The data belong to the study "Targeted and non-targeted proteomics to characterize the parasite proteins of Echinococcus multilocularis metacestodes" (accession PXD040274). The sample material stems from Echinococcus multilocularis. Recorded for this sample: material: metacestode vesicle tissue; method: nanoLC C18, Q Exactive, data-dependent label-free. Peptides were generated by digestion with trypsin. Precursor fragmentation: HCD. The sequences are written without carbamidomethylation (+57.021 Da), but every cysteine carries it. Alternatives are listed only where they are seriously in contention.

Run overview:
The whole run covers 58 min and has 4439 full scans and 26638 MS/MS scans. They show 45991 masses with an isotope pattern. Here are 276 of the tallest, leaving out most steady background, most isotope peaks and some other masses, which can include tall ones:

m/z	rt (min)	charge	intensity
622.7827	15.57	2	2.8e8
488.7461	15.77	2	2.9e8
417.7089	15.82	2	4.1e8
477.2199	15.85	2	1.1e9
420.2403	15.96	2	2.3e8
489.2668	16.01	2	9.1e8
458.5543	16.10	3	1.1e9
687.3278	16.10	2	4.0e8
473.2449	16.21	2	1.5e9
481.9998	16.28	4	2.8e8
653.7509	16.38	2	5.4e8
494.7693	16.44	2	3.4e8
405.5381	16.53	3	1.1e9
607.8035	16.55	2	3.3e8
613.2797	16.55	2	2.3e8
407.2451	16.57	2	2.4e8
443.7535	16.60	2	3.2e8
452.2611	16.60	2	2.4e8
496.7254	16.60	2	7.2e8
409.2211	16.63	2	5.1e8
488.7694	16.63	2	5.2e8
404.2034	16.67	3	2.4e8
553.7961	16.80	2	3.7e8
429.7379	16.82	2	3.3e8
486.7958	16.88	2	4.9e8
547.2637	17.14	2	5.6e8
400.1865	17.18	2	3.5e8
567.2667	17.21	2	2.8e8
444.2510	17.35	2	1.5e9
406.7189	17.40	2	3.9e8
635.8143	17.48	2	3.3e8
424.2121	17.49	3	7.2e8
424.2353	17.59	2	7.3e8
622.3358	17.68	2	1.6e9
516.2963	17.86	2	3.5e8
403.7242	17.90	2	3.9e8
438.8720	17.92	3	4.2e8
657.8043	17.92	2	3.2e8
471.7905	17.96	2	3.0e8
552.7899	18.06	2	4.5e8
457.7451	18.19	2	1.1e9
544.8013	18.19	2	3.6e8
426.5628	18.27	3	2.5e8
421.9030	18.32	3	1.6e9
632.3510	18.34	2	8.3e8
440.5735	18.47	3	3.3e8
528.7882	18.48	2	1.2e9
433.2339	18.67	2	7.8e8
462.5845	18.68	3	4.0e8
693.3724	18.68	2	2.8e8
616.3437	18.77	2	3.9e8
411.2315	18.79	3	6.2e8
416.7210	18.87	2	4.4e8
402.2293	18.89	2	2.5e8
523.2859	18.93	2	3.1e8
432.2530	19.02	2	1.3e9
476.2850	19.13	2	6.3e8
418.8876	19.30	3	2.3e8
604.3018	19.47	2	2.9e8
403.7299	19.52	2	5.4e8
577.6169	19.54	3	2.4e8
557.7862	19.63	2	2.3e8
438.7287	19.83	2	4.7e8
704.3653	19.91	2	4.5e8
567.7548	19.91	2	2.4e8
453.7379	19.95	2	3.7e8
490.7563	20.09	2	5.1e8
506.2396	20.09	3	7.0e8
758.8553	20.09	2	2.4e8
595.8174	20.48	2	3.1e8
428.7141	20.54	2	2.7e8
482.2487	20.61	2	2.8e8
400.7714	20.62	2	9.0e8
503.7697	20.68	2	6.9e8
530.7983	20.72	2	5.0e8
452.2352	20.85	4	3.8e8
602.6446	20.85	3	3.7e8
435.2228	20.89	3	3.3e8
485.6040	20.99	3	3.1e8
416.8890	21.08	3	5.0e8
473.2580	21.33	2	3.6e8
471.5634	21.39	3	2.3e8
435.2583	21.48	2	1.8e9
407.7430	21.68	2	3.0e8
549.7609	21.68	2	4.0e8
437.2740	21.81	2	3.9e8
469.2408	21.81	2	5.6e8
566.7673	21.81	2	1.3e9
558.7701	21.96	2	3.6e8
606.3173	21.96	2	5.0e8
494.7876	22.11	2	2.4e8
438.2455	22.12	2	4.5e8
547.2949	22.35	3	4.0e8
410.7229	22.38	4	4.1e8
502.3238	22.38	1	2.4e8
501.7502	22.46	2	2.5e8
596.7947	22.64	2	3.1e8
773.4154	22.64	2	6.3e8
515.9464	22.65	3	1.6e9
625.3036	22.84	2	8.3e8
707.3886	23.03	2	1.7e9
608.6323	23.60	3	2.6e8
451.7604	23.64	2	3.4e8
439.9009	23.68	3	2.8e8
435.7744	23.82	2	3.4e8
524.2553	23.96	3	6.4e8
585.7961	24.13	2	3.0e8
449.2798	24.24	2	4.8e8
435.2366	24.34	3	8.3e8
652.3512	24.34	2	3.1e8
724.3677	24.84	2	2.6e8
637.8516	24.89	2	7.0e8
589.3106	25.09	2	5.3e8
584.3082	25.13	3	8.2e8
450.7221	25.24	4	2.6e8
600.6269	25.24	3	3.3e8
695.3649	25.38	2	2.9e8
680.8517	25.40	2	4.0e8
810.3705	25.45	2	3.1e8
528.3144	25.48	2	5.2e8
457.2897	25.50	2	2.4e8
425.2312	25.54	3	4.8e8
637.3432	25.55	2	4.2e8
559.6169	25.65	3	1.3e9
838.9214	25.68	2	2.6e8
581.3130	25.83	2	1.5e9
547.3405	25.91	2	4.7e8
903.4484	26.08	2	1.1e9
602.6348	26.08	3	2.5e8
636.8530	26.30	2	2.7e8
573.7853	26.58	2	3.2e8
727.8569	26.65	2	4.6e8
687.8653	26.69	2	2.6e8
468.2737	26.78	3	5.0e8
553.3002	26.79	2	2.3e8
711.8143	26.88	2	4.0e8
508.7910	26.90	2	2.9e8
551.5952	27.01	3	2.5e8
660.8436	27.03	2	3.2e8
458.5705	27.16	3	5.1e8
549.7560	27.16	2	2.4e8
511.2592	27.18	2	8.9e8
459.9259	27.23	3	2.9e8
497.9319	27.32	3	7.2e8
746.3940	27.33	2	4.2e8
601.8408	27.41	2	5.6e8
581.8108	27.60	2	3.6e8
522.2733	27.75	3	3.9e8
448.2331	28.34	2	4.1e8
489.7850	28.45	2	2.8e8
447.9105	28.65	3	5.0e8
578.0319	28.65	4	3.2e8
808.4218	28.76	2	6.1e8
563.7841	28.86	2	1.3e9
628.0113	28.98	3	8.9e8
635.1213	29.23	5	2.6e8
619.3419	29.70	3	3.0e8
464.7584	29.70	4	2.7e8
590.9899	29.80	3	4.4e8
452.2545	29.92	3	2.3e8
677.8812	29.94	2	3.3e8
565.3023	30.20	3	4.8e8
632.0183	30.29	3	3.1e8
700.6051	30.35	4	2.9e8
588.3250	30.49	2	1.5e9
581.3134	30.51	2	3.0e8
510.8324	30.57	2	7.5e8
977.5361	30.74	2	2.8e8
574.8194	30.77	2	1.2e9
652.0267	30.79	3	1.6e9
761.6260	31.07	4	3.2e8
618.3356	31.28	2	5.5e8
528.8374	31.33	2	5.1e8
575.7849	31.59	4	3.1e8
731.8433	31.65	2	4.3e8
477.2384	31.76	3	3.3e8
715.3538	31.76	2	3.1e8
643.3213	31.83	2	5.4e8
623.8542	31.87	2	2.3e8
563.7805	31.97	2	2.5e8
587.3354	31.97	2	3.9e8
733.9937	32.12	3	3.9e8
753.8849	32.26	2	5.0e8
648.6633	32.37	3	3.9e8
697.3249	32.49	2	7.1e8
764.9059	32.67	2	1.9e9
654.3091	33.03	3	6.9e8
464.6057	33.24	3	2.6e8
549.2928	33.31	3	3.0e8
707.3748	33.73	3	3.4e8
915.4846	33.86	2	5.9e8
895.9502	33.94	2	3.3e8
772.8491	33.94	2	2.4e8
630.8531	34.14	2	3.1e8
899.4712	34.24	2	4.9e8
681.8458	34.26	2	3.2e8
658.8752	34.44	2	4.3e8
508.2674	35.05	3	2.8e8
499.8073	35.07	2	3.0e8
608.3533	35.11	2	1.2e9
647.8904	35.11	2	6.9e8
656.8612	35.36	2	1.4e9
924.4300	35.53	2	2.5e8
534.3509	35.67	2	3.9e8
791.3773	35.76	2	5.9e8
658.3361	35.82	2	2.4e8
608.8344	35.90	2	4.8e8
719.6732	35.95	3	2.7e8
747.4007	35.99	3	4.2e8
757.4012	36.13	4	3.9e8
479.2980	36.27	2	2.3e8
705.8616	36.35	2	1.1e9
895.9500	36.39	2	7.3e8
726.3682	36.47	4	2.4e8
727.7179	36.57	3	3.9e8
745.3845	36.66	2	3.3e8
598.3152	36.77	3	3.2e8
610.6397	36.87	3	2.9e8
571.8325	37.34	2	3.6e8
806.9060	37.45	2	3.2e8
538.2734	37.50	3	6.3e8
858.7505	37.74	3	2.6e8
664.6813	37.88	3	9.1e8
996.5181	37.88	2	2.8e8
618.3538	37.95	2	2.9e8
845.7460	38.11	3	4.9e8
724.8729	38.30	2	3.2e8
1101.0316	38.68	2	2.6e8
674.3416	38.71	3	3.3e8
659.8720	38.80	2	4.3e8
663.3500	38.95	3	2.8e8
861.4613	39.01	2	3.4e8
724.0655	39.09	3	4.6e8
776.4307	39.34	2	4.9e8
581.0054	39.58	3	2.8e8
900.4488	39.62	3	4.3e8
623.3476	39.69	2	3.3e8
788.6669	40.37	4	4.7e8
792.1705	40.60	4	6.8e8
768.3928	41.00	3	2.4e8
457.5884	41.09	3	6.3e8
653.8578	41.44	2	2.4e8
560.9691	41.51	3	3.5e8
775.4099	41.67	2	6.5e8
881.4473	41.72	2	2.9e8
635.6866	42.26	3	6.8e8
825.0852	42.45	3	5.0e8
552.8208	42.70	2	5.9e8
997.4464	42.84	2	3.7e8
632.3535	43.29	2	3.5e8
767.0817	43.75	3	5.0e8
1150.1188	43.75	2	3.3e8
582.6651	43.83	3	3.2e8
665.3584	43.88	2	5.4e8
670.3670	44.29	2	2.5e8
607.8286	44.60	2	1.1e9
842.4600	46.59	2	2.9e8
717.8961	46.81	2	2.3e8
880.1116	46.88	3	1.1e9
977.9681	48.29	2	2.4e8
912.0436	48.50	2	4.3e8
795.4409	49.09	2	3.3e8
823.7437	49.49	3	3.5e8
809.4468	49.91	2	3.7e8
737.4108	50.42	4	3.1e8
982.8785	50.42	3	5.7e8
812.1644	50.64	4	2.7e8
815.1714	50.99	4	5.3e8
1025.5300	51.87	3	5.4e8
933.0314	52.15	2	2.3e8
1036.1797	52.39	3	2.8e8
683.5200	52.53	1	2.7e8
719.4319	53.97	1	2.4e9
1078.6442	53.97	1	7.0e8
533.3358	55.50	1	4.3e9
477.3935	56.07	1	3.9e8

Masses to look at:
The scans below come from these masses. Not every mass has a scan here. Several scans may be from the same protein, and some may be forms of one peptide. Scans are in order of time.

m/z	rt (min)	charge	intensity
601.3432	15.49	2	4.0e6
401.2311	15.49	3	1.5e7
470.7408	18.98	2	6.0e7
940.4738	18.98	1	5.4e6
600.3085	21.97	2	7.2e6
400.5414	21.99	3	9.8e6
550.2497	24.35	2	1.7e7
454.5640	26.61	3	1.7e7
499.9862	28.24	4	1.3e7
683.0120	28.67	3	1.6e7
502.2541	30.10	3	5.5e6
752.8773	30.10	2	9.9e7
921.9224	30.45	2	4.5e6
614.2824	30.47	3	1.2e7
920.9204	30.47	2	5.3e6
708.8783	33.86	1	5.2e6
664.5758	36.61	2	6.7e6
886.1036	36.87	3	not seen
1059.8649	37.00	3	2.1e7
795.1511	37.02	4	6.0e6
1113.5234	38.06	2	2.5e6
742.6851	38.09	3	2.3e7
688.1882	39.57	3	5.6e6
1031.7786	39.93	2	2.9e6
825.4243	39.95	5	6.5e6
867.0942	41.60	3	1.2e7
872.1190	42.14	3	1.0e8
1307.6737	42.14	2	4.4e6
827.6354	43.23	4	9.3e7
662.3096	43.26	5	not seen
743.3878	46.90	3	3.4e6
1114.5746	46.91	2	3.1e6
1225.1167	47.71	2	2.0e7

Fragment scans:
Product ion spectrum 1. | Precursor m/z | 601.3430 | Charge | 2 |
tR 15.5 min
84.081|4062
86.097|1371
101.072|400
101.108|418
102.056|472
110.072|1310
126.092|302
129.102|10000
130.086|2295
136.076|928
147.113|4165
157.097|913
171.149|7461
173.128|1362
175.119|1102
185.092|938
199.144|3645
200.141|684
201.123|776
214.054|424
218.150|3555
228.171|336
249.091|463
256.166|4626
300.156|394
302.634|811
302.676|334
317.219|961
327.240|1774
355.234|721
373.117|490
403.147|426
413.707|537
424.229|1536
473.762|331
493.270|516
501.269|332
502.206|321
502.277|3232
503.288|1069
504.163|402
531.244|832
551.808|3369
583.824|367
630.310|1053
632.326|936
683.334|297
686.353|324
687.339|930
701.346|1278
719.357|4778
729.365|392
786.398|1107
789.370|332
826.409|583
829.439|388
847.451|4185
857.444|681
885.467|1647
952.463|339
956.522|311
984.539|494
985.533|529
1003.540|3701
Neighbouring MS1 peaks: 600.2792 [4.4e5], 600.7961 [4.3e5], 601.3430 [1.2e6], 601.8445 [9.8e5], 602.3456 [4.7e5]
Ranked matches:
#1 VVGVKSEGEVAK	near certain
Ions assigned: y1 = 147.113 | y2 = 218.150 | y3 = 317.219 | y6 = 632.326 | y7 = 719.357 | y8 = 847.451 | y8++ = 424.229 | y9++ = 473.762 | y10 = 1003.540 | y10++ = 502.277 | y11++ = 551.808 | b2 = 199.144 | b3 = 256.166 | b4 = 355.234 | b9 = 885.467 | b10 = 984.539 | y1-H2O = 129.102 | y1-NH3 = 130.086 | y2-H2O = 200.141 | y2-NH3 = 201.123 | y7-H2O = 701.346 | y8-H2O = 829.439 | y10-H2O = 985.533 | y10-H2O++ = 493.270 | a2 = 171.149 | a3 = 228.171 | a4 = 327.240 | VG internal = 157.097 | EVA internal = 300.156 | SEGE internal = 403.147 | imm K-NH3 = 84.081 | imm K = 101.108 | imm E = 102.056

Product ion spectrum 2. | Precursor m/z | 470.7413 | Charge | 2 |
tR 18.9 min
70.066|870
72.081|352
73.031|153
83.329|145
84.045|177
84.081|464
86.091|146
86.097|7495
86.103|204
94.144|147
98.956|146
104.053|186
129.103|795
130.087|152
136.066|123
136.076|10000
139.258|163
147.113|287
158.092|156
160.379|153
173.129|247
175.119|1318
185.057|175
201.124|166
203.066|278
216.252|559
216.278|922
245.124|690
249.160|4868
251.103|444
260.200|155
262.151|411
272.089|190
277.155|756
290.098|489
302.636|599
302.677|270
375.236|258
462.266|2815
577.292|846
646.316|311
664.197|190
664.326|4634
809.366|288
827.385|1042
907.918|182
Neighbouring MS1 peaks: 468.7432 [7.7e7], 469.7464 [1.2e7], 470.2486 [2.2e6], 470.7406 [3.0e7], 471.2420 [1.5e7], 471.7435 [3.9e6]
Ranked matches:
#1 LYSDSLSR	near certain
Ions assigned: y1 = 175.119 | y2 = 262.151 | y3 = 375.236 | y4 = 462.266 | y5 = 577.292 | y6 = 664.326 | y7 = 827.385 | b2 = 277.155 | y1-NH3 = 158.092 | y2-NH3 = 245.124 | y6-H2O = 646.316 | a2 = 249.160 | SL-CO internal = 173.129 | SD-H2O internal = 185.057 | SL internal = 201.124 | SD internal = 203.066 | YS internal = 251.103 | SDS-H2O internal = 272.089 | SDS internal = 290.098 | imm L/I = 86.097 | imm Y = 136.076

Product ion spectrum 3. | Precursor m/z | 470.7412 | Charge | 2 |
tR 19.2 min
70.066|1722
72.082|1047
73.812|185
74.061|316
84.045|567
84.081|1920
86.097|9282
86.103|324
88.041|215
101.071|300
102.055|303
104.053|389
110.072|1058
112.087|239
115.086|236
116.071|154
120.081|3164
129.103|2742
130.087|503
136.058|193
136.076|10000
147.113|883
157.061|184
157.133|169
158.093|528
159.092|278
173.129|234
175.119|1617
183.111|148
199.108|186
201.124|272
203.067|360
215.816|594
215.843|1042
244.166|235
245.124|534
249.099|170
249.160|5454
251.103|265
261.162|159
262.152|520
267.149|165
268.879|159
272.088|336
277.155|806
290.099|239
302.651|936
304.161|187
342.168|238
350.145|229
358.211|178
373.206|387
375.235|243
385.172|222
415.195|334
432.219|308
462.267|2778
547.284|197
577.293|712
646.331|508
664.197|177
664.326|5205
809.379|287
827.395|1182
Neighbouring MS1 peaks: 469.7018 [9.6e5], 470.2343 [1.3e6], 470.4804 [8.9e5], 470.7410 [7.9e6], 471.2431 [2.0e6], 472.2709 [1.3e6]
The same precursor as scan 2 and at about the same time. The peaks in common include scan 2's b2, y1, y2, y3, y4, y5, y6 and y7.
Ranked matches:
#1 LYSDSLSR	near certain
Ions assigned: y1 = 175.119 | y2 = 262.152 | y3 = 375.235 | y4 = 462.267 | y5 = 577.293 | y6 = 664.326 | y7 = 827.395 | b2 = 277.155 | y1-NH3 = 158.093 | y2-NH3 = 245.124 | y3-NH3 = 358.211 | y7-H2O = 809.379 | a2 = 249.160 | SL-CO internal = 173.129 | SL-H2O internal = 183.111 | SL internal = 201.124 | SD internal = 203.067 | YS internal = 251.103 | SDS-H2O internal = 272.088 | SDS internal = 290.099 | imm L/I = 86.097 | imm D = 88.041 | imm R-NH3 = 112.087 | imm Y = 136.076

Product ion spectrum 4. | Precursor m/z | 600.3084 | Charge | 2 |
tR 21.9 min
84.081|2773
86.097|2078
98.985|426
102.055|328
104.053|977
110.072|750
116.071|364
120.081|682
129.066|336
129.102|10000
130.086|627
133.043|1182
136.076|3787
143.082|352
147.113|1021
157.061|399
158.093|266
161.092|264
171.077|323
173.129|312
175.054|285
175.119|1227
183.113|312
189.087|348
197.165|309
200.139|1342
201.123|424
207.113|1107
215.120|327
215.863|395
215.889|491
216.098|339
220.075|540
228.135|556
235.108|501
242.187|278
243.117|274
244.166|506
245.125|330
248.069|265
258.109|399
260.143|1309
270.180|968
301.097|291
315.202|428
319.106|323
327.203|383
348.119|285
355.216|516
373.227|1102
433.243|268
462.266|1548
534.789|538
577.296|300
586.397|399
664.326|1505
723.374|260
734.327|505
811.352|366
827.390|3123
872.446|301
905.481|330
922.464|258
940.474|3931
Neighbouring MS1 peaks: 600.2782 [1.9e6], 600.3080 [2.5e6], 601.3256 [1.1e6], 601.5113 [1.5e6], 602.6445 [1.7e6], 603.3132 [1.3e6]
Compared with scan 2, this peptide measures about 259.13 Da heavier. Shared peaks include scan 2's y1, y4, y5, y6 and y7.
Ranked matches:
#1 MKLYSDSLSR	near certain
Ions assigned: y1 = 175.119 | y4 = 462.266 | y5 = 577.296 | y6 = 664.326 | y7 = 827.390 | y8 = 940.474 | y9++ = 534.789 | b2 = 260.143 | b3 = 373.227 | y1-NH3 = 158.093 | y2-NH3 = 245.125 | y8-H2O = 922.464 | b2-NH3 = 243.117 | b3-H2O = 355.216 | SL-CO internal = 173.129 | SL-H2O internal = 183.113 | SL internal = 201.123 | KL internal = 242.187 | imm K-NH3 = 84.081 | imm L/I = 86.097 | imm M = 104.053 | imm Y = 136.076

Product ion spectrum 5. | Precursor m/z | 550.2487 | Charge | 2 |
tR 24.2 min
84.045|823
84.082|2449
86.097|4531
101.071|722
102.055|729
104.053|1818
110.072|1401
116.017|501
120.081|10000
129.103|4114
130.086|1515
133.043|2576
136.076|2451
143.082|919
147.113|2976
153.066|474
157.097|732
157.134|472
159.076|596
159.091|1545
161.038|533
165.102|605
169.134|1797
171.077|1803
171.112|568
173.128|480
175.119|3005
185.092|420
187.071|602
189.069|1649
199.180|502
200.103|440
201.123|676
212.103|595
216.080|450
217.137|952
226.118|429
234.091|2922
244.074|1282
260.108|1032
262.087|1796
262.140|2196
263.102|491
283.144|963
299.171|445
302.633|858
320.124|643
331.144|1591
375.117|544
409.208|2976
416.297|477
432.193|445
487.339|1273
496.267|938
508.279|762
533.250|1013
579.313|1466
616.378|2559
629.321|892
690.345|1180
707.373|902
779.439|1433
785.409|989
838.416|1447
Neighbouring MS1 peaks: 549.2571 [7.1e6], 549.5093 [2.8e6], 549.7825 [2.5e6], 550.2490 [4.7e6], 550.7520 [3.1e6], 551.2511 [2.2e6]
Ranked matches:
#1 CTMQAVFDK	near certain
Ions assigned: y1 = 147.113 | y2 = 262.140 | y3 = 409.208 | y4 = 508.279 | y5 = 579.313 | y6 = 707.373 | y7 = 838.416 | b2 = 262.087 | y1-H2O = 129.103 | y1-NH3 = 130.086 | y6-NH3 = 690.345 | b2-H2O = 244.074 | b3-H2O = 375.117 | a1 = 133.043 | a2 = 234.091 | AV internal = 171.112 | QA internal = 200.103 | MQ internal = 260.108 | FD internal = 263.102 | QAV internal = 299.171 | MQA internal = 331.144 | TMQA internal = 432.193 | imm Q-NH3 = 84.045 | imm K-NH3 = 84.082 | imm Q = 101.071 | imm M = 104.053 | imm F = 120.081

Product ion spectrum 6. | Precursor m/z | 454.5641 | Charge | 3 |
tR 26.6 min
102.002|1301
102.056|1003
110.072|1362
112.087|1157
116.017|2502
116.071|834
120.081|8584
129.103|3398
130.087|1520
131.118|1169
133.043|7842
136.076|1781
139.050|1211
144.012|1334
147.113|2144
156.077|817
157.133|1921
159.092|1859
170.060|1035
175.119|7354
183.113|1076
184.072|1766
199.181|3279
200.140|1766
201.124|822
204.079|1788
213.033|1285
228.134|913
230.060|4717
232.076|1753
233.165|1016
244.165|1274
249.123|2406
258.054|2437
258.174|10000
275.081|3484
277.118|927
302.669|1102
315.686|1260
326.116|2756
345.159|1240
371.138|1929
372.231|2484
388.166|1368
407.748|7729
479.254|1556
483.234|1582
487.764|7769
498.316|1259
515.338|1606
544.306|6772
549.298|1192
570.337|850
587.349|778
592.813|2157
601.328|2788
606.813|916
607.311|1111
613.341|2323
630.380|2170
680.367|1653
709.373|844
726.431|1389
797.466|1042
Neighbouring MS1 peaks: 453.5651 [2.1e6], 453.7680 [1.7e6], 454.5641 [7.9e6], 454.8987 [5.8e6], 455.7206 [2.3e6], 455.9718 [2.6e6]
Ranked matches:
#1 CNLCALDAIRR	near certain
Ions assigned: y1 = 175.119 | y4 = 515.338 | y4++ = 258.174 | y5++ = 315.686 | y6++ = 372.231 | y7++ = 407.748 | y8++ = 487.764 | y9++ = 544.306 | y10++ = 601.328 | b2 = 275.081 | b3 = 388.166 | y4-NH3 = 498.316 | y5-NH3 = 613.341 | y6-NH3 = 726.431 | y7-NH3 = 797.466 | y8-NH3++ = 479.254 | y10-NH3++ = 592.813 | b2-NH3 = 258.054 | b3-NH3 = 371.138 | a1 = 133.043 | NL-CO internal = 200.140 | CA-CO internal = 204.079 | NL internal = 228.134 | CA internal = 232.076 | LCA internal = 345.159 | imm R-NH3 = 112.087

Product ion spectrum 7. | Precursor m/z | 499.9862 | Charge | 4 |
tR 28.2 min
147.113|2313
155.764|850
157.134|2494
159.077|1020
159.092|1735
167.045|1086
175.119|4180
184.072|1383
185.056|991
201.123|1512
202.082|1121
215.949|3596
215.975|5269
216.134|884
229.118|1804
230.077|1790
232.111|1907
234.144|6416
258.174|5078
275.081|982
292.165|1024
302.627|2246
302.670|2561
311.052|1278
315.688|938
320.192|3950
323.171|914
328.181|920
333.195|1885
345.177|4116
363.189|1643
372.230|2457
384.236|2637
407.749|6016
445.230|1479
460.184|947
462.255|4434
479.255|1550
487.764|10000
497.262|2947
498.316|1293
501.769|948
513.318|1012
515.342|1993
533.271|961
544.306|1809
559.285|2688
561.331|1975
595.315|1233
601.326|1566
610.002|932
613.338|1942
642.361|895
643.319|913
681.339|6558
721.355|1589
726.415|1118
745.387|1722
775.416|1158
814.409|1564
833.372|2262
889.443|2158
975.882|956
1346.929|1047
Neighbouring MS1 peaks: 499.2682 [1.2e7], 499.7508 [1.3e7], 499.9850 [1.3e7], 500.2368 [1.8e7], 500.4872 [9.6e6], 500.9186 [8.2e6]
Compared with scan 6, the neutral mass is about 635.25 Da heavier. The peaks in common include scan 6's y4, y4++, y5++, y6++, y7++, y8++, y9++ and y10++.
Ranked matches:
#1 NDDYKCNLCALDAIRR	very likely
Ions assigned: y1 = 175.119 | y4 = 515.342 | y4++ = 258.174 | y5++ = 315.688 | y6++ = 372.230 | y7++ = 407.749 | y8++ = 487.764 | y9++ = 544.306 | y10++ = 601.326 | y11++ = 681.339 | y12++ = 745.387 | y12+++ = 497.262 | b2 = 230.077 | y4-NH3 = 498.316 | y5-NH3 = 613.338 | y8-NH3++ = 479.255 | a2 = 202.082 | CALD internal = 460.184

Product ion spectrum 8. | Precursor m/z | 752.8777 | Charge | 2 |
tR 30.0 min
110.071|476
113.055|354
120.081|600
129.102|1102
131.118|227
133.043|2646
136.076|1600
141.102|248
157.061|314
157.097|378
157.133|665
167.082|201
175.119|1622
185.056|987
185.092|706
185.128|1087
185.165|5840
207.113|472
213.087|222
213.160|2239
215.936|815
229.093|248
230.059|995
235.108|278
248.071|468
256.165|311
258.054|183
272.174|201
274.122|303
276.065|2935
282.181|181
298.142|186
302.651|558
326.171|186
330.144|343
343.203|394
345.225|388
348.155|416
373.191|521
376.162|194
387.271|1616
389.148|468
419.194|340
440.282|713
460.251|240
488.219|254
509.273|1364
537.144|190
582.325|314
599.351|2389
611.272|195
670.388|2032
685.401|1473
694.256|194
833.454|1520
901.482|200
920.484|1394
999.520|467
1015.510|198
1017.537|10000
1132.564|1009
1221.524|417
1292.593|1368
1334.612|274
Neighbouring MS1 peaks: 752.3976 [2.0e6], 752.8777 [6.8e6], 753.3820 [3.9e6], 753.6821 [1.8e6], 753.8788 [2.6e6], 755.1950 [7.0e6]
Ranked matches:
#1 VICDPSYAPDLVR	near certain
Ions assigned: y1 = 175.119 | y3 = 387.271 | y5 = 599.351 | y6 = 670.388 | y7 = 833.454 | y8 = 920.484 | y9 = 1017.537 | y9++ = 509.273 | y10 = 1132.564 | y11 = 1292.593 | b2 = 213.160 | b3 = 373.191 | b4 = 488.219 | y5-NH3 = 582.325 | y9-H2O = 999.520 | a2 = 185.165 | PS-CO internal = 157.097 | PS-H2O internal = 167.082 | PS internal = 185.092 | YA-CO internal = 207.113 | DP internal = 213.087 | YA internal = 235.108 | CD-CO internal = 248.071 | IC internal = 274.122 | CD internal = 276.065 | PDL internal = 326.171 | PSY-H2O internal = 330.144 | PSY internal = 348.155 | ICD internal = 389.148 | PSYA internal = 419.194 | imm C(cam) = 133.043 | imm Y = 136.076

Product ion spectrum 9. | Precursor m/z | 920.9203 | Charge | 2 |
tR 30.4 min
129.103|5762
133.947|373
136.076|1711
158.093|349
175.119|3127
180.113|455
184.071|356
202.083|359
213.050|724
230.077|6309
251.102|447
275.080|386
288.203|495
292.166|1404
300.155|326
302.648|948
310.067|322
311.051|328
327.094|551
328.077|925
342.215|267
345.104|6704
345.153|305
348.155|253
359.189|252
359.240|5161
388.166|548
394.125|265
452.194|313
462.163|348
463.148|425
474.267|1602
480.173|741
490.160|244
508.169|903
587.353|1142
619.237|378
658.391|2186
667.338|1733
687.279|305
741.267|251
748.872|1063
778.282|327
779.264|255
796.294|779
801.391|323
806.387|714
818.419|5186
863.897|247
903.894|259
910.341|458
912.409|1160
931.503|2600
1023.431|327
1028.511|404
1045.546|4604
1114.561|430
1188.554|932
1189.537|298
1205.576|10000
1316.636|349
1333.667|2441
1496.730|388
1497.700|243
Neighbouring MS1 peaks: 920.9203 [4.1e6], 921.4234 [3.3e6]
Against scan 7, this peptide measures about 156.09 Da lighter. Recurring here: scan 7's b2 and y1. Shifted by that mass, divided by the ion's charge: scan 7's y12++ to 667.338 (y11++ here).
Ranked matches:
#1 NDDYKCNLCALDAIR	near certain
Ions assigned: y1 = 175.119 | y2 = 288.203 | y3 = 359.240 | y4 = 474.267 | y5 = 587.353 | y6 = 658.391 | y7 = 818.419 | y8 = 931.503 | y9 = 1045.546 | y10 = 1205.576 | y11 = 1333.667 | y11++ = 667.338 | y12 = 1496.730 | y12++ = 748.872 | y13++ = 806.387 | y14++ = 863.897 | b2 = 230.077 | b3 = 345.104 | b4 = 508.169 | b6 = 796.294 | b7 = 910.341 | y1-NH3 = 158.093 | y3-NH3 = 342.215 | y7-NH3 = 801.391 | y9-NH3 = 1028.511 | y10-NH3 = 1188.554 | y11-NH3 = 1316.636 | b2-NH3 = 213.050 | b3-H2O = 327.094 | b3-NH3 = 328.077 | b4-H2O = 490.160 | b5-NH3 = 619.237 | b6-H2O = 778.282 | b6-NH3 = 779.264 | a2 = 202.083 | a4 = 480.173 | p-NH3++ = 912.409 | CN internal = 275.080 | YK internal = 292.166 | ALD internal = 300.155 | CNL internal = 388.166 | DDY internal = 394.125 | YKC internal = 452.194 | imm Y = 136.076

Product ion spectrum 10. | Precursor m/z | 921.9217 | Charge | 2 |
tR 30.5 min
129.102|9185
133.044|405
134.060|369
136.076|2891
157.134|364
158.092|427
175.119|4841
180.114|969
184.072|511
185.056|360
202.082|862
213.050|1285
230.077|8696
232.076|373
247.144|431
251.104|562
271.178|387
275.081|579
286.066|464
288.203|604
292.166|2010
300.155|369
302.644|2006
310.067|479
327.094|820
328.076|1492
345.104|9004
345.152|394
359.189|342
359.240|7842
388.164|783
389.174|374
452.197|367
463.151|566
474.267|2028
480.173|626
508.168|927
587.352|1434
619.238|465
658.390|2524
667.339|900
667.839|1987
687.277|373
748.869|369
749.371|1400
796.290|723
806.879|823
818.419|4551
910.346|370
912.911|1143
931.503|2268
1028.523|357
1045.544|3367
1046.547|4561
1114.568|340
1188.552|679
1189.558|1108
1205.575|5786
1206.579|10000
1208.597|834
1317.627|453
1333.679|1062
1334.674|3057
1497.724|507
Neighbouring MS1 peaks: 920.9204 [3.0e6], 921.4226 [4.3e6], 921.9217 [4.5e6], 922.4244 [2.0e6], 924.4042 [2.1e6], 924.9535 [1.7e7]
Ranked matches:
#1 NDDYKCNLCALDAIR at M+2	very likely
#2 NDDYKCN(deam)LCALDAIR at M+1	long shot
Deamidation and a 13C precursor both add about 1 Da.
Ions assigned for the first candidate: y1 = 175.119 | y2 = 288.203 | y3 = 359.240 | y4 = 474.267 | y5 = 587.352 | y6 = 658.390 | y7 = 818.419 | y8 = 931.503 | y9 = 1045.544 | y10 = 1205.575 | y11 = 1333.679 | y11++ = 667.339 | y12++ = 748.869 | b2 = 230.077 | b3 = 345.104 | b4 = 508.168 | b6 = 796.290 | y1-NH3 = 158.092 | y2-NH3 = 271.178 | y9-NH3 = 1028.523 | y10-NH3 = 1188.552 | b2-NH3 = 213.050 | b3-H2O = 327.094 | b3-NH3 = 328.076 | b5-NH3 = 619.238 | a2 = 202.082 | a4 = 480.173 | CA internal = 232.076 | CN internal = 275.081 | YK internal = 292.166 | ALD internal = 300.155 | CNL internal = 388.164 | YKC internal = 452.197 | imm C(cam) = 133.044 | imm Y = 136.076 | y11++ iso1 = 667.839 | y12++ iso1 = 749.371 | y9 iso1 = 1046.547 | y10-NH3 iso1 = 1189.558 | y10 iso1 = 1206.579 | y11 iso1 = 1334.674

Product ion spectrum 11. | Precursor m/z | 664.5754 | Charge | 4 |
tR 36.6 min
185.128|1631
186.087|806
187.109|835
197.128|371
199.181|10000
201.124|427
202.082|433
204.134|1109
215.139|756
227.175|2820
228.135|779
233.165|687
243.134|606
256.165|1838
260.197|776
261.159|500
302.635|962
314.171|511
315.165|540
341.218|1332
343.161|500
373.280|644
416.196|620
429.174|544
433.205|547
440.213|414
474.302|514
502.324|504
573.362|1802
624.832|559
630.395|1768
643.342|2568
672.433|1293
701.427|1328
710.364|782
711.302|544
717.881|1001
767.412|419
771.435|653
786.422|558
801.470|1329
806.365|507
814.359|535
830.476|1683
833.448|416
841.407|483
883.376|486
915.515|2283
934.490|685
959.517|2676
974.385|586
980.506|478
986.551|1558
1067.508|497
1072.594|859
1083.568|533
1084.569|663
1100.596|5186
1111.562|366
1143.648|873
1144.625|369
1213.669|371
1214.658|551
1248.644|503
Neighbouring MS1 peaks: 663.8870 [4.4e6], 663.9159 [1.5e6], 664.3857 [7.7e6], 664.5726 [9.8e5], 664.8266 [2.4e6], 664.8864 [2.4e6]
Ranked matches:
#1 LLGHMM(ox)DCFVSVSNLYKPINDGK at M+1	toss-up
#2 LLGHM(ox)MDCFVSVSNLYKPINDGK at M+1	toss-up
Same sequence; the site is what is uncertain.
Ions assigned for the first candidate: y2 = 204.134 | y4 = 433.205 | y6 = 643.342 | y7 = 771.435 | y8 = 934.490 | y11 = 1248.644 | y11++ = 624.832 | y13++ = 717.881 | y14++ = 767.412 | b2 = 227.175 | b7 = 814.359 | b8 = 974.385 | b19++ = 1111.562 | y2-NH3 = 187.109 | a2 = 199.181 | SNL internal = 315.165 | IND internal = 343.161 | PIND internal = 440.213

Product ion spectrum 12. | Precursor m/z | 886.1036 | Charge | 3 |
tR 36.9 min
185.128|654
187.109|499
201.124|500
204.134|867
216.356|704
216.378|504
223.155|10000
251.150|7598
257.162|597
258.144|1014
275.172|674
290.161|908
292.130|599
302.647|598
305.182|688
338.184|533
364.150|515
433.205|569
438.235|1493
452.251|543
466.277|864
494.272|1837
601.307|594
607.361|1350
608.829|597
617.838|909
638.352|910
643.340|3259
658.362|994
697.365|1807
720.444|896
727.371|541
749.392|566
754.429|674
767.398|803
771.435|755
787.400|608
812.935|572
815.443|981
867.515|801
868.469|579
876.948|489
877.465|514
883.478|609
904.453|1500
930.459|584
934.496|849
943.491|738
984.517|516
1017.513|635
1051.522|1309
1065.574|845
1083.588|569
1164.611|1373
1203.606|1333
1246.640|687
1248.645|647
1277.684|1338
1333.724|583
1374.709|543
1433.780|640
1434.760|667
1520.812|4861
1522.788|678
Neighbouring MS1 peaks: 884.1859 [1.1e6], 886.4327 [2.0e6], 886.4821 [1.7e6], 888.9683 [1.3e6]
Ranked matches:
#1 LLGHMM(ox)DCFVSVSNLYKPINDGK at M+2	toss-up
#2 LLGHM(ox)MDCFVSVSNLYKPINDGK at M+2	toss-up
Same sequence; the site is what is uncertain.
Ions assigned for the first candidate: y2 = 204.134 | y4 = 433.205 | y6 = 643.340 | y7 = 771.435 | y8 = 934.496 | y11 = 1248.645 | y13 = 1434.760 | y2-NH3 = 187.109

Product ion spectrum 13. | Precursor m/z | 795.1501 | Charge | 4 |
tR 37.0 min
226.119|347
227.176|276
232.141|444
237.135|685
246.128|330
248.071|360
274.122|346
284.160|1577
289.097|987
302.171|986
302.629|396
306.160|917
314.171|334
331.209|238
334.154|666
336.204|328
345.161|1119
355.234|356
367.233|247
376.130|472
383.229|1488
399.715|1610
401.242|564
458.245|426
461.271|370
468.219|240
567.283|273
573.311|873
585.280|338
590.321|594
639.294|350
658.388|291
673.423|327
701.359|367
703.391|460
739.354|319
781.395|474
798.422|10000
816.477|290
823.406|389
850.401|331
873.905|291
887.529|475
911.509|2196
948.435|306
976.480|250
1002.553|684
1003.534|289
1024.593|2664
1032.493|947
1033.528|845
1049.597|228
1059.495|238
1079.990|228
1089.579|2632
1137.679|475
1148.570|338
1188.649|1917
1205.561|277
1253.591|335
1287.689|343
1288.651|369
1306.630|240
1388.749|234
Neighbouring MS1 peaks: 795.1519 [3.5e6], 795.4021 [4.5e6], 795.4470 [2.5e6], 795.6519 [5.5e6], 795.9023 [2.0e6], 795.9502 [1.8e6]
Ranked matches:
#1 AICILDHPIDGTNGSTSCQIIIPQNQVGR	near certain
Ions assigned: y2 = 232.141 | y3 = 331.209 | y5 = 573.311 | y6 = 701.359 | y7 = 798.422 | y7++ = 399.715 | y8 = 911.509 | y9 = 1024.593 | y10 = 1137.679 | b3 = 345.161 | b4 = 458.245 | b7 = 823.406 | b10 = 1148.570 | b12 = 1306.630 | b14++ = 739.354 | y7-NH3 = 781.395 | b12-H2O = 1288.651 | PQ internal = 226.119 | IL internal = 227.176 | IC-CO internal = 246.128 | SC internal = 248.071 | IC internal = 274.122 | CQ internal = 289.097 | QII internal = 355.234 | SCQ internal = 376.130 | PQNQ internal = 468.219

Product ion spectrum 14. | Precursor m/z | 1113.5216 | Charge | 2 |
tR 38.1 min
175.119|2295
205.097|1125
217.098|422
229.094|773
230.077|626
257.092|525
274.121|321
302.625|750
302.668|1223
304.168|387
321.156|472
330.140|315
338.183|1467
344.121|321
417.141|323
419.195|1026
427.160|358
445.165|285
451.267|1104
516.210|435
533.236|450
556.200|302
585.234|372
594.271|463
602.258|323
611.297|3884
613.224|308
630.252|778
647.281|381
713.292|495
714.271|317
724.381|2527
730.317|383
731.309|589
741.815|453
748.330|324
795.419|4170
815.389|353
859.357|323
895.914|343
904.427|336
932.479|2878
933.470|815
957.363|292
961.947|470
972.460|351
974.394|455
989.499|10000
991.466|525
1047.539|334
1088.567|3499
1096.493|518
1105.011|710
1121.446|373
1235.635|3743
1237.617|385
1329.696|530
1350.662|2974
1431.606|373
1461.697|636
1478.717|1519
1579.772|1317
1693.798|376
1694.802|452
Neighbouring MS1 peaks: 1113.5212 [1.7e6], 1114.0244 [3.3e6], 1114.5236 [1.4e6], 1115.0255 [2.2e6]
Ranked matches:
#1 FGVDNNTQDFVGHAICLYR	near certain
Ions assigned: y1 = 175.119 | y2 = 338.183 | y3 = 451.267 | y4 = 611.297 | y5 = 724.381 | y6 = 795.419 | y7 = 932.479 | y8 = 989.499 | y9 = 1088.567 | y10 = 1235.635 | y11 = 1350.662 | y12 = 1478.717 | y13 = 1579.772 | y15++ = 904.427 | y16++ = 961.947 | b2 = 205.097 | b3 = 304.168 | b4 = 419.195 | b5 = 533.236 | b6 = 647.281 | b7 = 748.330 | y2-NH3 = 321.156 | y4-NH3 = 594.271 | y12-NH3 = 1461.697 | y15-NH3++ = 895.914 | b5-NH3 = 516.210 | b6-NH3 = 630.252 | b7-H2O = 730.317 | b8-NH3 = 859.357 | b9-NH3 = 974.394 | b10-NH3 = 1121.446 | p-NH3++ = 1105.011 | NN internal = 229.094 | DN internal = 230.077 | IC internal = 274.121 | NNT internal = 330.140 | DNN internal = 344.121 | DNNT internal = 445.165

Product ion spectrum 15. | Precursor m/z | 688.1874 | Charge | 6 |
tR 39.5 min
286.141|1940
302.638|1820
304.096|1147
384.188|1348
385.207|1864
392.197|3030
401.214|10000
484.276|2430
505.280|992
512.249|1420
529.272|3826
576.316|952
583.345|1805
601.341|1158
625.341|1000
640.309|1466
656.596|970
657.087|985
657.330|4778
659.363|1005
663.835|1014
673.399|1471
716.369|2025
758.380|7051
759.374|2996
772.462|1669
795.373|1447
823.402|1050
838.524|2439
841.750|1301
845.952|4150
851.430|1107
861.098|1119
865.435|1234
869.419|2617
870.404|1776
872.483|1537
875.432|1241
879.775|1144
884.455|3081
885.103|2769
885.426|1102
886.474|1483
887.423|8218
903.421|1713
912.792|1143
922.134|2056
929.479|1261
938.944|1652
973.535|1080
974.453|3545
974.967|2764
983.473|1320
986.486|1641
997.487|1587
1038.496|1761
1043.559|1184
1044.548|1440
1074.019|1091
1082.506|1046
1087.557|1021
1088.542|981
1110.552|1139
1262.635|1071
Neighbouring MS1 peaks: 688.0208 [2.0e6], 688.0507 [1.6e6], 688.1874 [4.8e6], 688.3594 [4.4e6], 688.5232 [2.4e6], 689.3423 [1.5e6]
Ranked matches:
#1 KHDIYISCVSHDHNVAAKPFFIALVATTVETQQPER at M+2	very likely
Ions assigned: y3 = 401.214 | y4 = 529.272 | y6 = 758.380 | y7 = 887.423 | y8 = 986.486 | y9 = 1087.557 | b5 = 657.330 | b15++ = 903.421 | b16++ = 938.944 | b17++ = 974.453 | b18++ = 1038.496 | b23+++ = 884.455 | b24+++ = 922.134 | y3-NH3 = 384.188 | y4-NH3 = 512.249 | y7-H2O = 869.419 | y7-NH3 = 870.404 | b5-NH3 = 640.309 | PFF internal = 392.197 | PFFI internal = 505.280 | PFFIA internal = 576.316

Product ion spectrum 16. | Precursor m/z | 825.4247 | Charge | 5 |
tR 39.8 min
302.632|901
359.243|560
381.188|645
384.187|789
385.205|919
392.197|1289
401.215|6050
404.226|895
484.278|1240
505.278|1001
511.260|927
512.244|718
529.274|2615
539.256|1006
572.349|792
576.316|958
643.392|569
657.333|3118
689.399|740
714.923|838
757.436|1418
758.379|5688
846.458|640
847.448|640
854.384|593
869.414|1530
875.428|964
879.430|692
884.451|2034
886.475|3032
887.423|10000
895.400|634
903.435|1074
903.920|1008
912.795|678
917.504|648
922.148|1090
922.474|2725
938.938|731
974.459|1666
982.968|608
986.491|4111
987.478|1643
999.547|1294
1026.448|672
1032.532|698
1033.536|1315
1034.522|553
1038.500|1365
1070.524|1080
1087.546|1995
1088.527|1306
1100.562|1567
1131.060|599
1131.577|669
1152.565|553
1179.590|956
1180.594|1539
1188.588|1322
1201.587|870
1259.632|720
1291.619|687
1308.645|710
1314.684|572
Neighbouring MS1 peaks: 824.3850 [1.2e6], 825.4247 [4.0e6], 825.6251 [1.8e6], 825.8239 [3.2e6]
Ranked matches:
#1 KHDIYISCVSHDHNVAAKPFFIALVATTVETQQPER at M+1	very likely
Ions assigned: y3 = 401.215 | y4 = 529.274 | y6 = 758.379 | y7 = 887.423 | y8 = 986.491 | y9 = 1087.546 | y10 = 1188.588 | y11 = 1259.632 | b3 = 381.188 | b5 = 657.333 | b15++ = 903.435 | b16++ = 938.938 | b17++ = 974.459 | b18++ = 1038.500 | b23+++ = 884.451 | b24+++ = 922.148 | y3-NH3 = 384.187 | y4-H2O = 511.260 | y4-NH3 = 512.244 | y7-H2O = 869.414 | y9-NH3 = 1070.524 | PFF internal = 392.197 | PFFI internal = 505.278 | PFFIA internal = 576.316 | PFFIAL internal = 689.399

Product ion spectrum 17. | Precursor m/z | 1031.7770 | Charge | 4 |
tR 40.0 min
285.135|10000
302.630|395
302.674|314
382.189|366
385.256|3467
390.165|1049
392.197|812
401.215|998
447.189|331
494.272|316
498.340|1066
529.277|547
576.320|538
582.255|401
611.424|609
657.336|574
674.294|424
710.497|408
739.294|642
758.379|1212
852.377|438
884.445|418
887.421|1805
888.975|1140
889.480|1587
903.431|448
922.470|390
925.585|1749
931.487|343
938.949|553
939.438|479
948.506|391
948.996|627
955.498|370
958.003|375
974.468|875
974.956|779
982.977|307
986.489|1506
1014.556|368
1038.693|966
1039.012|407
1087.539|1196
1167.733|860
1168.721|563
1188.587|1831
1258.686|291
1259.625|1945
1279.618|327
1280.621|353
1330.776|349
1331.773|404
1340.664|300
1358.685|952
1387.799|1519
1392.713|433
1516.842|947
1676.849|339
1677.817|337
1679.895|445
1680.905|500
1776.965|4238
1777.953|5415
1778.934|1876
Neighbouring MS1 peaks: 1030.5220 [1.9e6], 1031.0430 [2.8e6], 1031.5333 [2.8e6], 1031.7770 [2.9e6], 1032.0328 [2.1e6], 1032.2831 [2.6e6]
Ranked matches:
#1 KHDIYISCVSHDHNVAAKPFFIALVATTVETQQPER at M+2	likely
#2 KHDIYISCVSHDHN(deam)VAAKPFFIALVATTVETQQPER at M+1	long shot
Deamidation and a 13C precursor both add about 1 Da.
Ions assigned for the first candidate: y3 = 401.215 | y4 = 529.277 | y6 = 758.379 | y7 = 887.421 | y8 = 986.489 | y9 = 1087.539 | y10 = 1188.587 | y11 = 1259.625 | y12 = 1358.685 | y30++ = 1676.849 | b4 = 494.272 | b5 = 657.336 | b15++ = 903.431 | b16++ = 938.949 | b17++ = 974.468 | b23+++ = 884.445 | PFF internal = 392.197 | PFFIA internal = 576.320

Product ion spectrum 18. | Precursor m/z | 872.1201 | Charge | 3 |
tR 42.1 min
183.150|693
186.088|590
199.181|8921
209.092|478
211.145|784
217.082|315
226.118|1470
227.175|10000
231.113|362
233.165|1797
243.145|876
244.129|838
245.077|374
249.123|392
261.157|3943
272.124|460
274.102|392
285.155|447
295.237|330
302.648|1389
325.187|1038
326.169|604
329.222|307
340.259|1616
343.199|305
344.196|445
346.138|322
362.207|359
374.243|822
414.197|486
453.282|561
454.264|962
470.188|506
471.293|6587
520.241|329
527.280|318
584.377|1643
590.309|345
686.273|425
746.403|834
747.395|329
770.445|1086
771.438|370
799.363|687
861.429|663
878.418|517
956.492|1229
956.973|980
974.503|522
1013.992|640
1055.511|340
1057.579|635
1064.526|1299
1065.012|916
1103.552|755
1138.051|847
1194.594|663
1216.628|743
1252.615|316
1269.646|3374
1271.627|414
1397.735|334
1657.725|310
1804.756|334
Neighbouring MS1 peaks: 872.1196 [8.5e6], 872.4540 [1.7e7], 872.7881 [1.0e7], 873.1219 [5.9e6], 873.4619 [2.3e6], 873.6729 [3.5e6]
Ranked matches:
#1 LLIFTDGVDENKPDTWGELPLNK	near certain
Ions assigned: y2 = 261.157 | y3 = 374.243 | y4 = 471.293 | y5 = 584.377 | y7 = 770.445 | y9 = 1057.579 | y11 = 1269.646 | y12 = 1397.735 | y15++ = 878.418 | y17++ = 956.492 | y18++ = 1013.992 | y19++ = 1064.526 | y20++ = 1138.051 | y21++ = 1194.594 | b2 = 227.175 | b3 = 340.259 | b9 = 974.503 | b10 = 1103.552 | y2-H2O = 243.145 | y2-NH3 = 244.129 | y4-H2O = 453.282 | y4-NH3 = 454.264 | y11-NH3 = 1252.615 | y13-H2O++ = 747.395 | y19-H2O++ = 1055.511 | a2 = 199.181 | LP-CO internal = 183.150 | LP internal = 211.145 | TD internal = 217.082 | FT-H2O internal = 231.113 | DE internal = 245.077 | FT internal = 249.123 | DGV internal = 272.124 | TDG internal = 274.102 | PLN internal = 325.187 | IFT-H2O internal = 344.196 | IFT internal = 362.207

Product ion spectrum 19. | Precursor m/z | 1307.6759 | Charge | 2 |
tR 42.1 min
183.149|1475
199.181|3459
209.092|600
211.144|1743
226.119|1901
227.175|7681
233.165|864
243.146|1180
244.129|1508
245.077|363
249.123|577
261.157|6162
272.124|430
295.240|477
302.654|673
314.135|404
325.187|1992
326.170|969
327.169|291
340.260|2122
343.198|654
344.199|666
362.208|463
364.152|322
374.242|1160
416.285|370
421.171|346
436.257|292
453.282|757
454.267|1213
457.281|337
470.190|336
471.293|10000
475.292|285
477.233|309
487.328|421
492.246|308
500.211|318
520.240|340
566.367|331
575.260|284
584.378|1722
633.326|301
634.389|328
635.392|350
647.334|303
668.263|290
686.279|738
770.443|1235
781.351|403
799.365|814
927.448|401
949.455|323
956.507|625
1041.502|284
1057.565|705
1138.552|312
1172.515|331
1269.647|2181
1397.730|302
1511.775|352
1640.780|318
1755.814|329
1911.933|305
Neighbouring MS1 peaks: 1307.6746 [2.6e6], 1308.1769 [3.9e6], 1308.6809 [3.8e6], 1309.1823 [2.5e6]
The same neutral mass as scan 18, in a different charge state and at about the same time. The peaks in common include that scan's y2, y3, y4, y5, y7, y9, y11 and y12.
Ranked matches:
#1 LLIFTDGVDENKPDTWGELPLNK	near certain
Ions assigned: y2 = 261.157 | y3 = 374.242 | y4 = 471.293 | y5 = 584.378 | y7 = 770.443 | y8 = 956.507 | y9 = 1057.565 | y11 = 1269.647 | y12 = 1397.730 | y13 = 1511.775 | y17 = 1911.933 | b2 = 227.175 | b3 = 340.260 | b4 = 487.328 | y2-H2O = 243.146 | y2-NH3 = 244.129 | y4-H2O = 453.282 | y4-NH3 = 454.267 | a2 = 199.181 | LP-CO internal = 183.149 | LP internal = 211.144 | DE internal = 245.077 | FT internal = 249.123 | DGV internal = 272.124 | PDT internal = 314.135 | PLN internal = 325.187 | IFT-H2O internal = 344.199 | IFT internal = 362.208 | FTD internal = 364.152 | FTDG internal = 421.171 | LIFT internal = 475.292 | IFTD internal = 477.233 | PDTW internal = 500.211 | PDTWGE internal = 686.279

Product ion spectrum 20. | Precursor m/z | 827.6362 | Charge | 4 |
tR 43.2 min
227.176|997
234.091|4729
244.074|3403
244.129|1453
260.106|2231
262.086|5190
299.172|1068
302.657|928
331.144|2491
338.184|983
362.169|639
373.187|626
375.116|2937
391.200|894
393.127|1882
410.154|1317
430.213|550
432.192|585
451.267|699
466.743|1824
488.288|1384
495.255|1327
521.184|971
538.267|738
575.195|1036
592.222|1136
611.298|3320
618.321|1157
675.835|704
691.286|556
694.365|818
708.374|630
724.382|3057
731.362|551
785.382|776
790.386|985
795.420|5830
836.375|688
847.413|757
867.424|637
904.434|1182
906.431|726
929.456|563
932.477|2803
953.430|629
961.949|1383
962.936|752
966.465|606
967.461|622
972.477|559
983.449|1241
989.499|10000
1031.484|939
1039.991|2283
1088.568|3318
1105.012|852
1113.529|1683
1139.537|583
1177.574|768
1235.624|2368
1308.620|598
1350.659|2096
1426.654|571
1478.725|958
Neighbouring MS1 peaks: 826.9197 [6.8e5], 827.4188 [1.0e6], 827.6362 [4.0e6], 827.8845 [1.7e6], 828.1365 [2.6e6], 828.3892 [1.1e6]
Ranked matches:
#1 CTMQAVFDKFGVDNNTQDFVGHAICLYR at M+1	near certain
Ions assigned: y2 = 338.184 | y3 = 451.267 | y4 = 611.298 | y5 = 724.382 | y6 = 795.420 | y7 = 932.477 | y7++ = 466.743 | y8 = 989.499 | y8++ = 495.255 | y9 = 1088.568 | y10++ = 618.321 | y11 = 1350.659 | y11++ = 675.835 | y12 = 1478.725 | y13++ = 790.386 | y14++ = 847.413 | y15++ = 904.434 | y16++ = 961.949 | y18++ = 1039.991 | y19++ = 1113.529 | y20++ = 1177.574 | y20+++ = 785.382 | y22++ = 1308.620 | y24+++ = 929.456 | b2 = 262.086 | b3 = 393.127 | b4 = 521.184 | b5 = 592.222 | b6 = 691.286 | y8-NH3 = 972.477 | y16-NH3++ = 953.430 | y18-NH3++ = 1031.484 | y19-NH3++ = 1105.012 | b2-H2O = 244.074 | b3-H2O = 375.116 | b5-NH3 = 575.195 | a2 = 234.091 | DK internal = 244.129 | MQ internal = 260.106 | QAV internal = 299.172 | MQA internal = 331.144 | VFD internal = 362.169 | FDK internal = 391.200 | MQAV internal = 430.213 | TMQA internal = 432.192 | FDKF internal = 538.267

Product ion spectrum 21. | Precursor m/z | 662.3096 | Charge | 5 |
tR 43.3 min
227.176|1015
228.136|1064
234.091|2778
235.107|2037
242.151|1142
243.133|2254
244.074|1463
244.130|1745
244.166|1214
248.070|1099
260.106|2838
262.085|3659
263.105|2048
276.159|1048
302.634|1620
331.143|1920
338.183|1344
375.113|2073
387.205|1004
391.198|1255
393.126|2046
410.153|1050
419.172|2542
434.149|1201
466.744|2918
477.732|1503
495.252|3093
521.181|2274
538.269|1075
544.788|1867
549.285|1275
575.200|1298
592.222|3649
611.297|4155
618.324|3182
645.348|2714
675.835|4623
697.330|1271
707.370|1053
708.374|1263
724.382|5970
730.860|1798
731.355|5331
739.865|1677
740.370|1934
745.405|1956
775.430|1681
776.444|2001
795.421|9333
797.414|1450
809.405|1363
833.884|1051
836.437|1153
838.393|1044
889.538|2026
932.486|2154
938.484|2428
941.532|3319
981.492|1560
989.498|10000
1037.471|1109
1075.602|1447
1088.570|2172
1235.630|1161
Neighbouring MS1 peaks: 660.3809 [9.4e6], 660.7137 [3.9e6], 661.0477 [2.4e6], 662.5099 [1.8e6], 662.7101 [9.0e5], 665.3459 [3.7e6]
Ranked matches:
#1 CTMQAVFDKFGVDNNTQDFVGHAICLYR at M+1	very likely
Ions assigned: y2 = 338.183 | y4 = 611.297 | y5 = 724.382 | y6 = 795.421 | y7 = 932.486 | y7++ = 466.744 | y8 = 989.498 | y8++ = 495.252 | y9 = 1088.570 | y9++ = 544.788 | y10 = 1235.630 | y10++ = 618.324 | y11++ = 675.835 | y12++ = 739.865 | b2 = 262.085 | b3 = 393.126 | b4 = 521.181 | b5 = 592.222 | y12-H2O++ = 730.860 | y12-NH3++ = 731.355 | b2-H2O = 244.074 | b3-H2O = 375.113 | b5-NH3 = 575.200 | a2 = 234.091 | FD-CO internal = 235.107 | DK internal = 244.130 | MQ internal = 260.106 | FD internal = 263.105 | MQA internal = 331.143 | ICL internal = 387.205 | FDK internal = 391.198 | FDKF internal = 538.269 | y12++ iso1 = 740.370

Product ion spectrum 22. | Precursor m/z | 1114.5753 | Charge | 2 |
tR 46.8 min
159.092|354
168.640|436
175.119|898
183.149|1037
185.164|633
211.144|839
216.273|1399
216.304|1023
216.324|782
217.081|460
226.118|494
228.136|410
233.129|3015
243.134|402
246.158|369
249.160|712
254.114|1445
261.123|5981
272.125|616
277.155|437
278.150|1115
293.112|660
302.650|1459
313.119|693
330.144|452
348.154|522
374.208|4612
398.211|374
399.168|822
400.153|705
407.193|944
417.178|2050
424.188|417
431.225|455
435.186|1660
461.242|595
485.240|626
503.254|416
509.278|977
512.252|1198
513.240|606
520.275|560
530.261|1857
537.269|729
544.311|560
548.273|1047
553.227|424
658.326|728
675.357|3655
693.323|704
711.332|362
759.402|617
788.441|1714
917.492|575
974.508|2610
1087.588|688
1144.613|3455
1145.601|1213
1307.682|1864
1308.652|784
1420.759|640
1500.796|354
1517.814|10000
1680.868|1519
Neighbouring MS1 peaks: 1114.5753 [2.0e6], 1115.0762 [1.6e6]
Ranked matches:
#1 SSPYLYPLYGLGELPQGFAR	near certain
Ions assigned: y1 = 175.119 | y2 = 246.158 | y6 = 675.357 | y7 = 788.441 | y8 = 917.492 | y9 = 974.508 | y10 = 1087.588 | y11 = 1144.613 | y12 = 1307.682 | y13 = 1420.759 | y14 = 1517.814 | y14++ = 759.402 | y15 = 1680.868 | b3 = 272.125 | b4 = 435.186 | b5 = 548.273 | b6 = 711.332 | y6-NH3 = 658.326 | y14-NH3 = 1500.796 | b3-H2O = 254.114 | b4-H2O = 417.178 | b5-H2O = 530.261 | b6-H2O = 693.323 | a4 = 407.193 | a5 = 520.275 | PL-CO internal = 183.149 | PL internal = 211.144 | PQ internal = 226.118 | GLG internal = 228.136 | PY-CO internal = 233.129 | EL internal = 243.134 | YL-CO internal = 249.160 | PY internal = 261.123 | YL internal = 277.155 | SPY-H2O internal = 330.144 | SPY internal = 348.154 | PYL internal = 374.208 | SPYL internal = 461.242 | PYLY internal = 537.269 | PLYGL internal = 544.311

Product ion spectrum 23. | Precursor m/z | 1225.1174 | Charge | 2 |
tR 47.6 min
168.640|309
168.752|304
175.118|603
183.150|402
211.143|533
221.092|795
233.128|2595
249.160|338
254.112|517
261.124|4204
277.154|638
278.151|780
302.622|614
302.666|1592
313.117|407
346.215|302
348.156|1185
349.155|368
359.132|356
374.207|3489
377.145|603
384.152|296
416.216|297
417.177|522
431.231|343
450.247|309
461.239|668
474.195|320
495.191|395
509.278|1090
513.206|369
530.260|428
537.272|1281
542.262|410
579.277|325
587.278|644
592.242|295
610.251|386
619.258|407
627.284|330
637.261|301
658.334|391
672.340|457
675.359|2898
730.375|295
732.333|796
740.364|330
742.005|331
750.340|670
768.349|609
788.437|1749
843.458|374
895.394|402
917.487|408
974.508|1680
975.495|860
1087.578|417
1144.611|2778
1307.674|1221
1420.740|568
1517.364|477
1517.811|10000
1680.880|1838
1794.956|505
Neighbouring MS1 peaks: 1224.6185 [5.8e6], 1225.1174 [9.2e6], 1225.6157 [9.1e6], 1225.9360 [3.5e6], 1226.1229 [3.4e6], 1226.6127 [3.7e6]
Ranked matches:
#1 YGSSPYLYPLYGLGELPQGFAR at M+1	near certain
Ions assigned: y1 = 175.118 | y4 = 450.247 | y6 = 675.359 | y7 = 788.437 | y8 = 917.487 | y9 = 974.508 | y10 = 1087.578 | y11 = 1144.611 | y12 = 1307.674 | y13 = 1420.740 | y14 = 1517.811 | y15 = 1680.880 | b2 = 221.092 | b7 = 768.349 | y6-NH3 = 658.334 | b4-H2O = 377.145 | b5-H2O = 474.195 | b6-H2O = 637.261 | b7-H2O = 750.340 | a7 = 740.364 | PL-CO internal = 183.150 | PL internal = 211.143 | PY-CO internal = 233.128 | YL-CO internal = 249.160 | PY internal = 261.124 | YL internal = 277.154 | SPY internal = 348.156 | PYL internal = 374.207 | PLYG internal = 431.231 | SPYL internal = 461.239 | PYLY internal = 537.272

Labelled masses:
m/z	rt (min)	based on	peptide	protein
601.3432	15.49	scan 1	VVGVKSEGEVAK	Rab GDP dissociation inhibitor (A0A068YD19)
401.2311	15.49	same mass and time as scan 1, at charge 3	VVGVKSEGEVAK	Rab GDP dissociation inhibitor (A0A068YD19)
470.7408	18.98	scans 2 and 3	LYSDSLSR	Rab GDP dissociation inhibitor (A0A068YD19)
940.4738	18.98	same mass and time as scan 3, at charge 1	LYSDSLSR	Rab GDP dissociation inhibitor (A0A068YD19)
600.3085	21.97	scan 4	MKLYSDSLSR	Rab GDP dissociation inhibitor (A0A068YD19)
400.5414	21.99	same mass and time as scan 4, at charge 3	MKLYSDSLSR	Rab GDP dissociation inhibitor (A0A068YD19)
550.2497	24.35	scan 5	CTMQAVFDK	Rab GDP dissociation inhibitor (A0A068YD19)
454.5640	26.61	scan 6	CNLCALDAIRR	Rab GDP dissociation inhibitor (A0A068YD19)
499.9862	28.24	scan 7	NDDYKCNLCALDAIRR	Rab GDP dissociation inhibitor (A0A068YD19)
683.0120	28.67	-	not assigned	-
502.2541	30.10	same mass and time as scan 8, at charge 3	VICDPSYAPDLVR	Rab GDP dissociation inhibitor (A0A068YD19)
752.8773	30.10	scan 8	VICDPSYAPDLVR	Rab GDP dissociation inhibitor (A0A068YD19)
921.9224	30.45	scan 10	NDDYKCNLCALDAIR at M+2	Rab GDP dissociation inhibitor (A0A068YD19)
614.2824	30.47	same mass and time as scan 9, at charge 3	NDDYKCNLCALDAIR	Rab GDP dissociation inhibitor (A0A068YD19)
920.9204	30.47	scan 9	NDDYKCNLCALDAIR	Rab GDP dissociation inhibitor (A0A068YD19)
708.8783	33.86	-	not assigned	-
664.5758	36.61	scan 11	LLGHMM(ox)DCFVSVSNLYKPINDGK at M+1 (site uncertain)	Rab GDP dissociation inhibitor (A0A068YD19)
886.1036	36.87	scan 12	LLGHMM(ox)DCFVSVSNLYKPINDGK at M+2 (site uncertain)	Rab GDP dissociation inhibitor (A0A068YD19)
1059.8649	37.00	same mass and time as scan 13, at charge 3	AICILDHPIDGTNGSTSCQIIIPQNQVGR	Rab GDP dissociation inhibitor (A0A068YD19)
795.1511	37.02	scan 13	AICILDHPIDGTNGSTSCQIIIPQNQVGR	Rab GDP dissociation inhibitor (A0A068YD19)
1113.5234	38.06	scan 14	FGVDNNTQDFVGHAICLYR	Rab GDP dissociation inhibitor (A0A068YD19)
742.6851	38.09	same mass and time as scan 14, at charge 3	FGVDNNTQDFVGHAICLYR	Rab GDP dissociation inhibitor (A0A068YD19)
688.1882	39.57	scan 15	KHDIYISCVSHDHNVAAKPFFIALVATTVETQQPER at M+2	Rab GDP dissociation inhibitor (A0A068YD19)
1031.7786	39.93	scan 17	KHDIYISCVSHDHNVAAKPFFIALVATTVETQQPER at M+2 (uncertain)	Rab GDP dissociation inhibitor (A0A068YD19)
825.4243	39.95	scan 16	KHDIYISCVSHDHNVAAKPFFIALVATTVETQQPER at M+1	Rab GDP dissociation inhibitor (A0A068YD19)
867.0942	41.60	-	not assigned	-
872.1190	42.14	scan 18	LLIFTDGVDENKPDTWGELPLNK	Rab GDP dissociation inhibitor (A0A068YD19)
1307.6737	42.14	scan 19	LLIFTDGVDENKPDTWGELPLNK	Rab GDP dissociation inhibitor (A0A068YD19)
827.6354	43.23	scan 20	CTMQAVFDKFGVDNNTQDFVGHAICLYR at M+1	Rab GDP dissociation inhibitor (A0A068YD19)
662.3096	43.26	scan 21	CTMQAVFDKFGVDNNTQDFVGHAICLYR at M+1	Rab GDP dissociation inhibitor (A0A068YD19)
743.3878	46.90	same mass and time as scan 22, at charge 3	SSPYLYPLYGLGELPQGFAR	Rab GDP dissociation inhibitor (A0A068YD19)
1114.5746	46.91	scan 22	SSPYLYPLYGLGELPQGFAR	Rab GDP dissociation inhibitor (A0A068YD19)
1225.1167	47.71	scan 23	YGSSPYLYPLYGLGELPQGFAR at M+1	Rab GDP dissociation inhibitor (A0A068YD19)

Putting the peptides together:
- Scans 1, 2, 3, 4, 5, 6, 7, 8, 9, 10, 11, 12, 13, 14, 15, 16, 17, 18, 19, 20, 21, 22 and 23: 16 peptides of Rab GDP dissociation inhibitor (EmuJ_000767200, A0A068YD19). These scans cover residues 147-245, 270-281, 285-297, 305-369 and 377-399 of its 447 residues.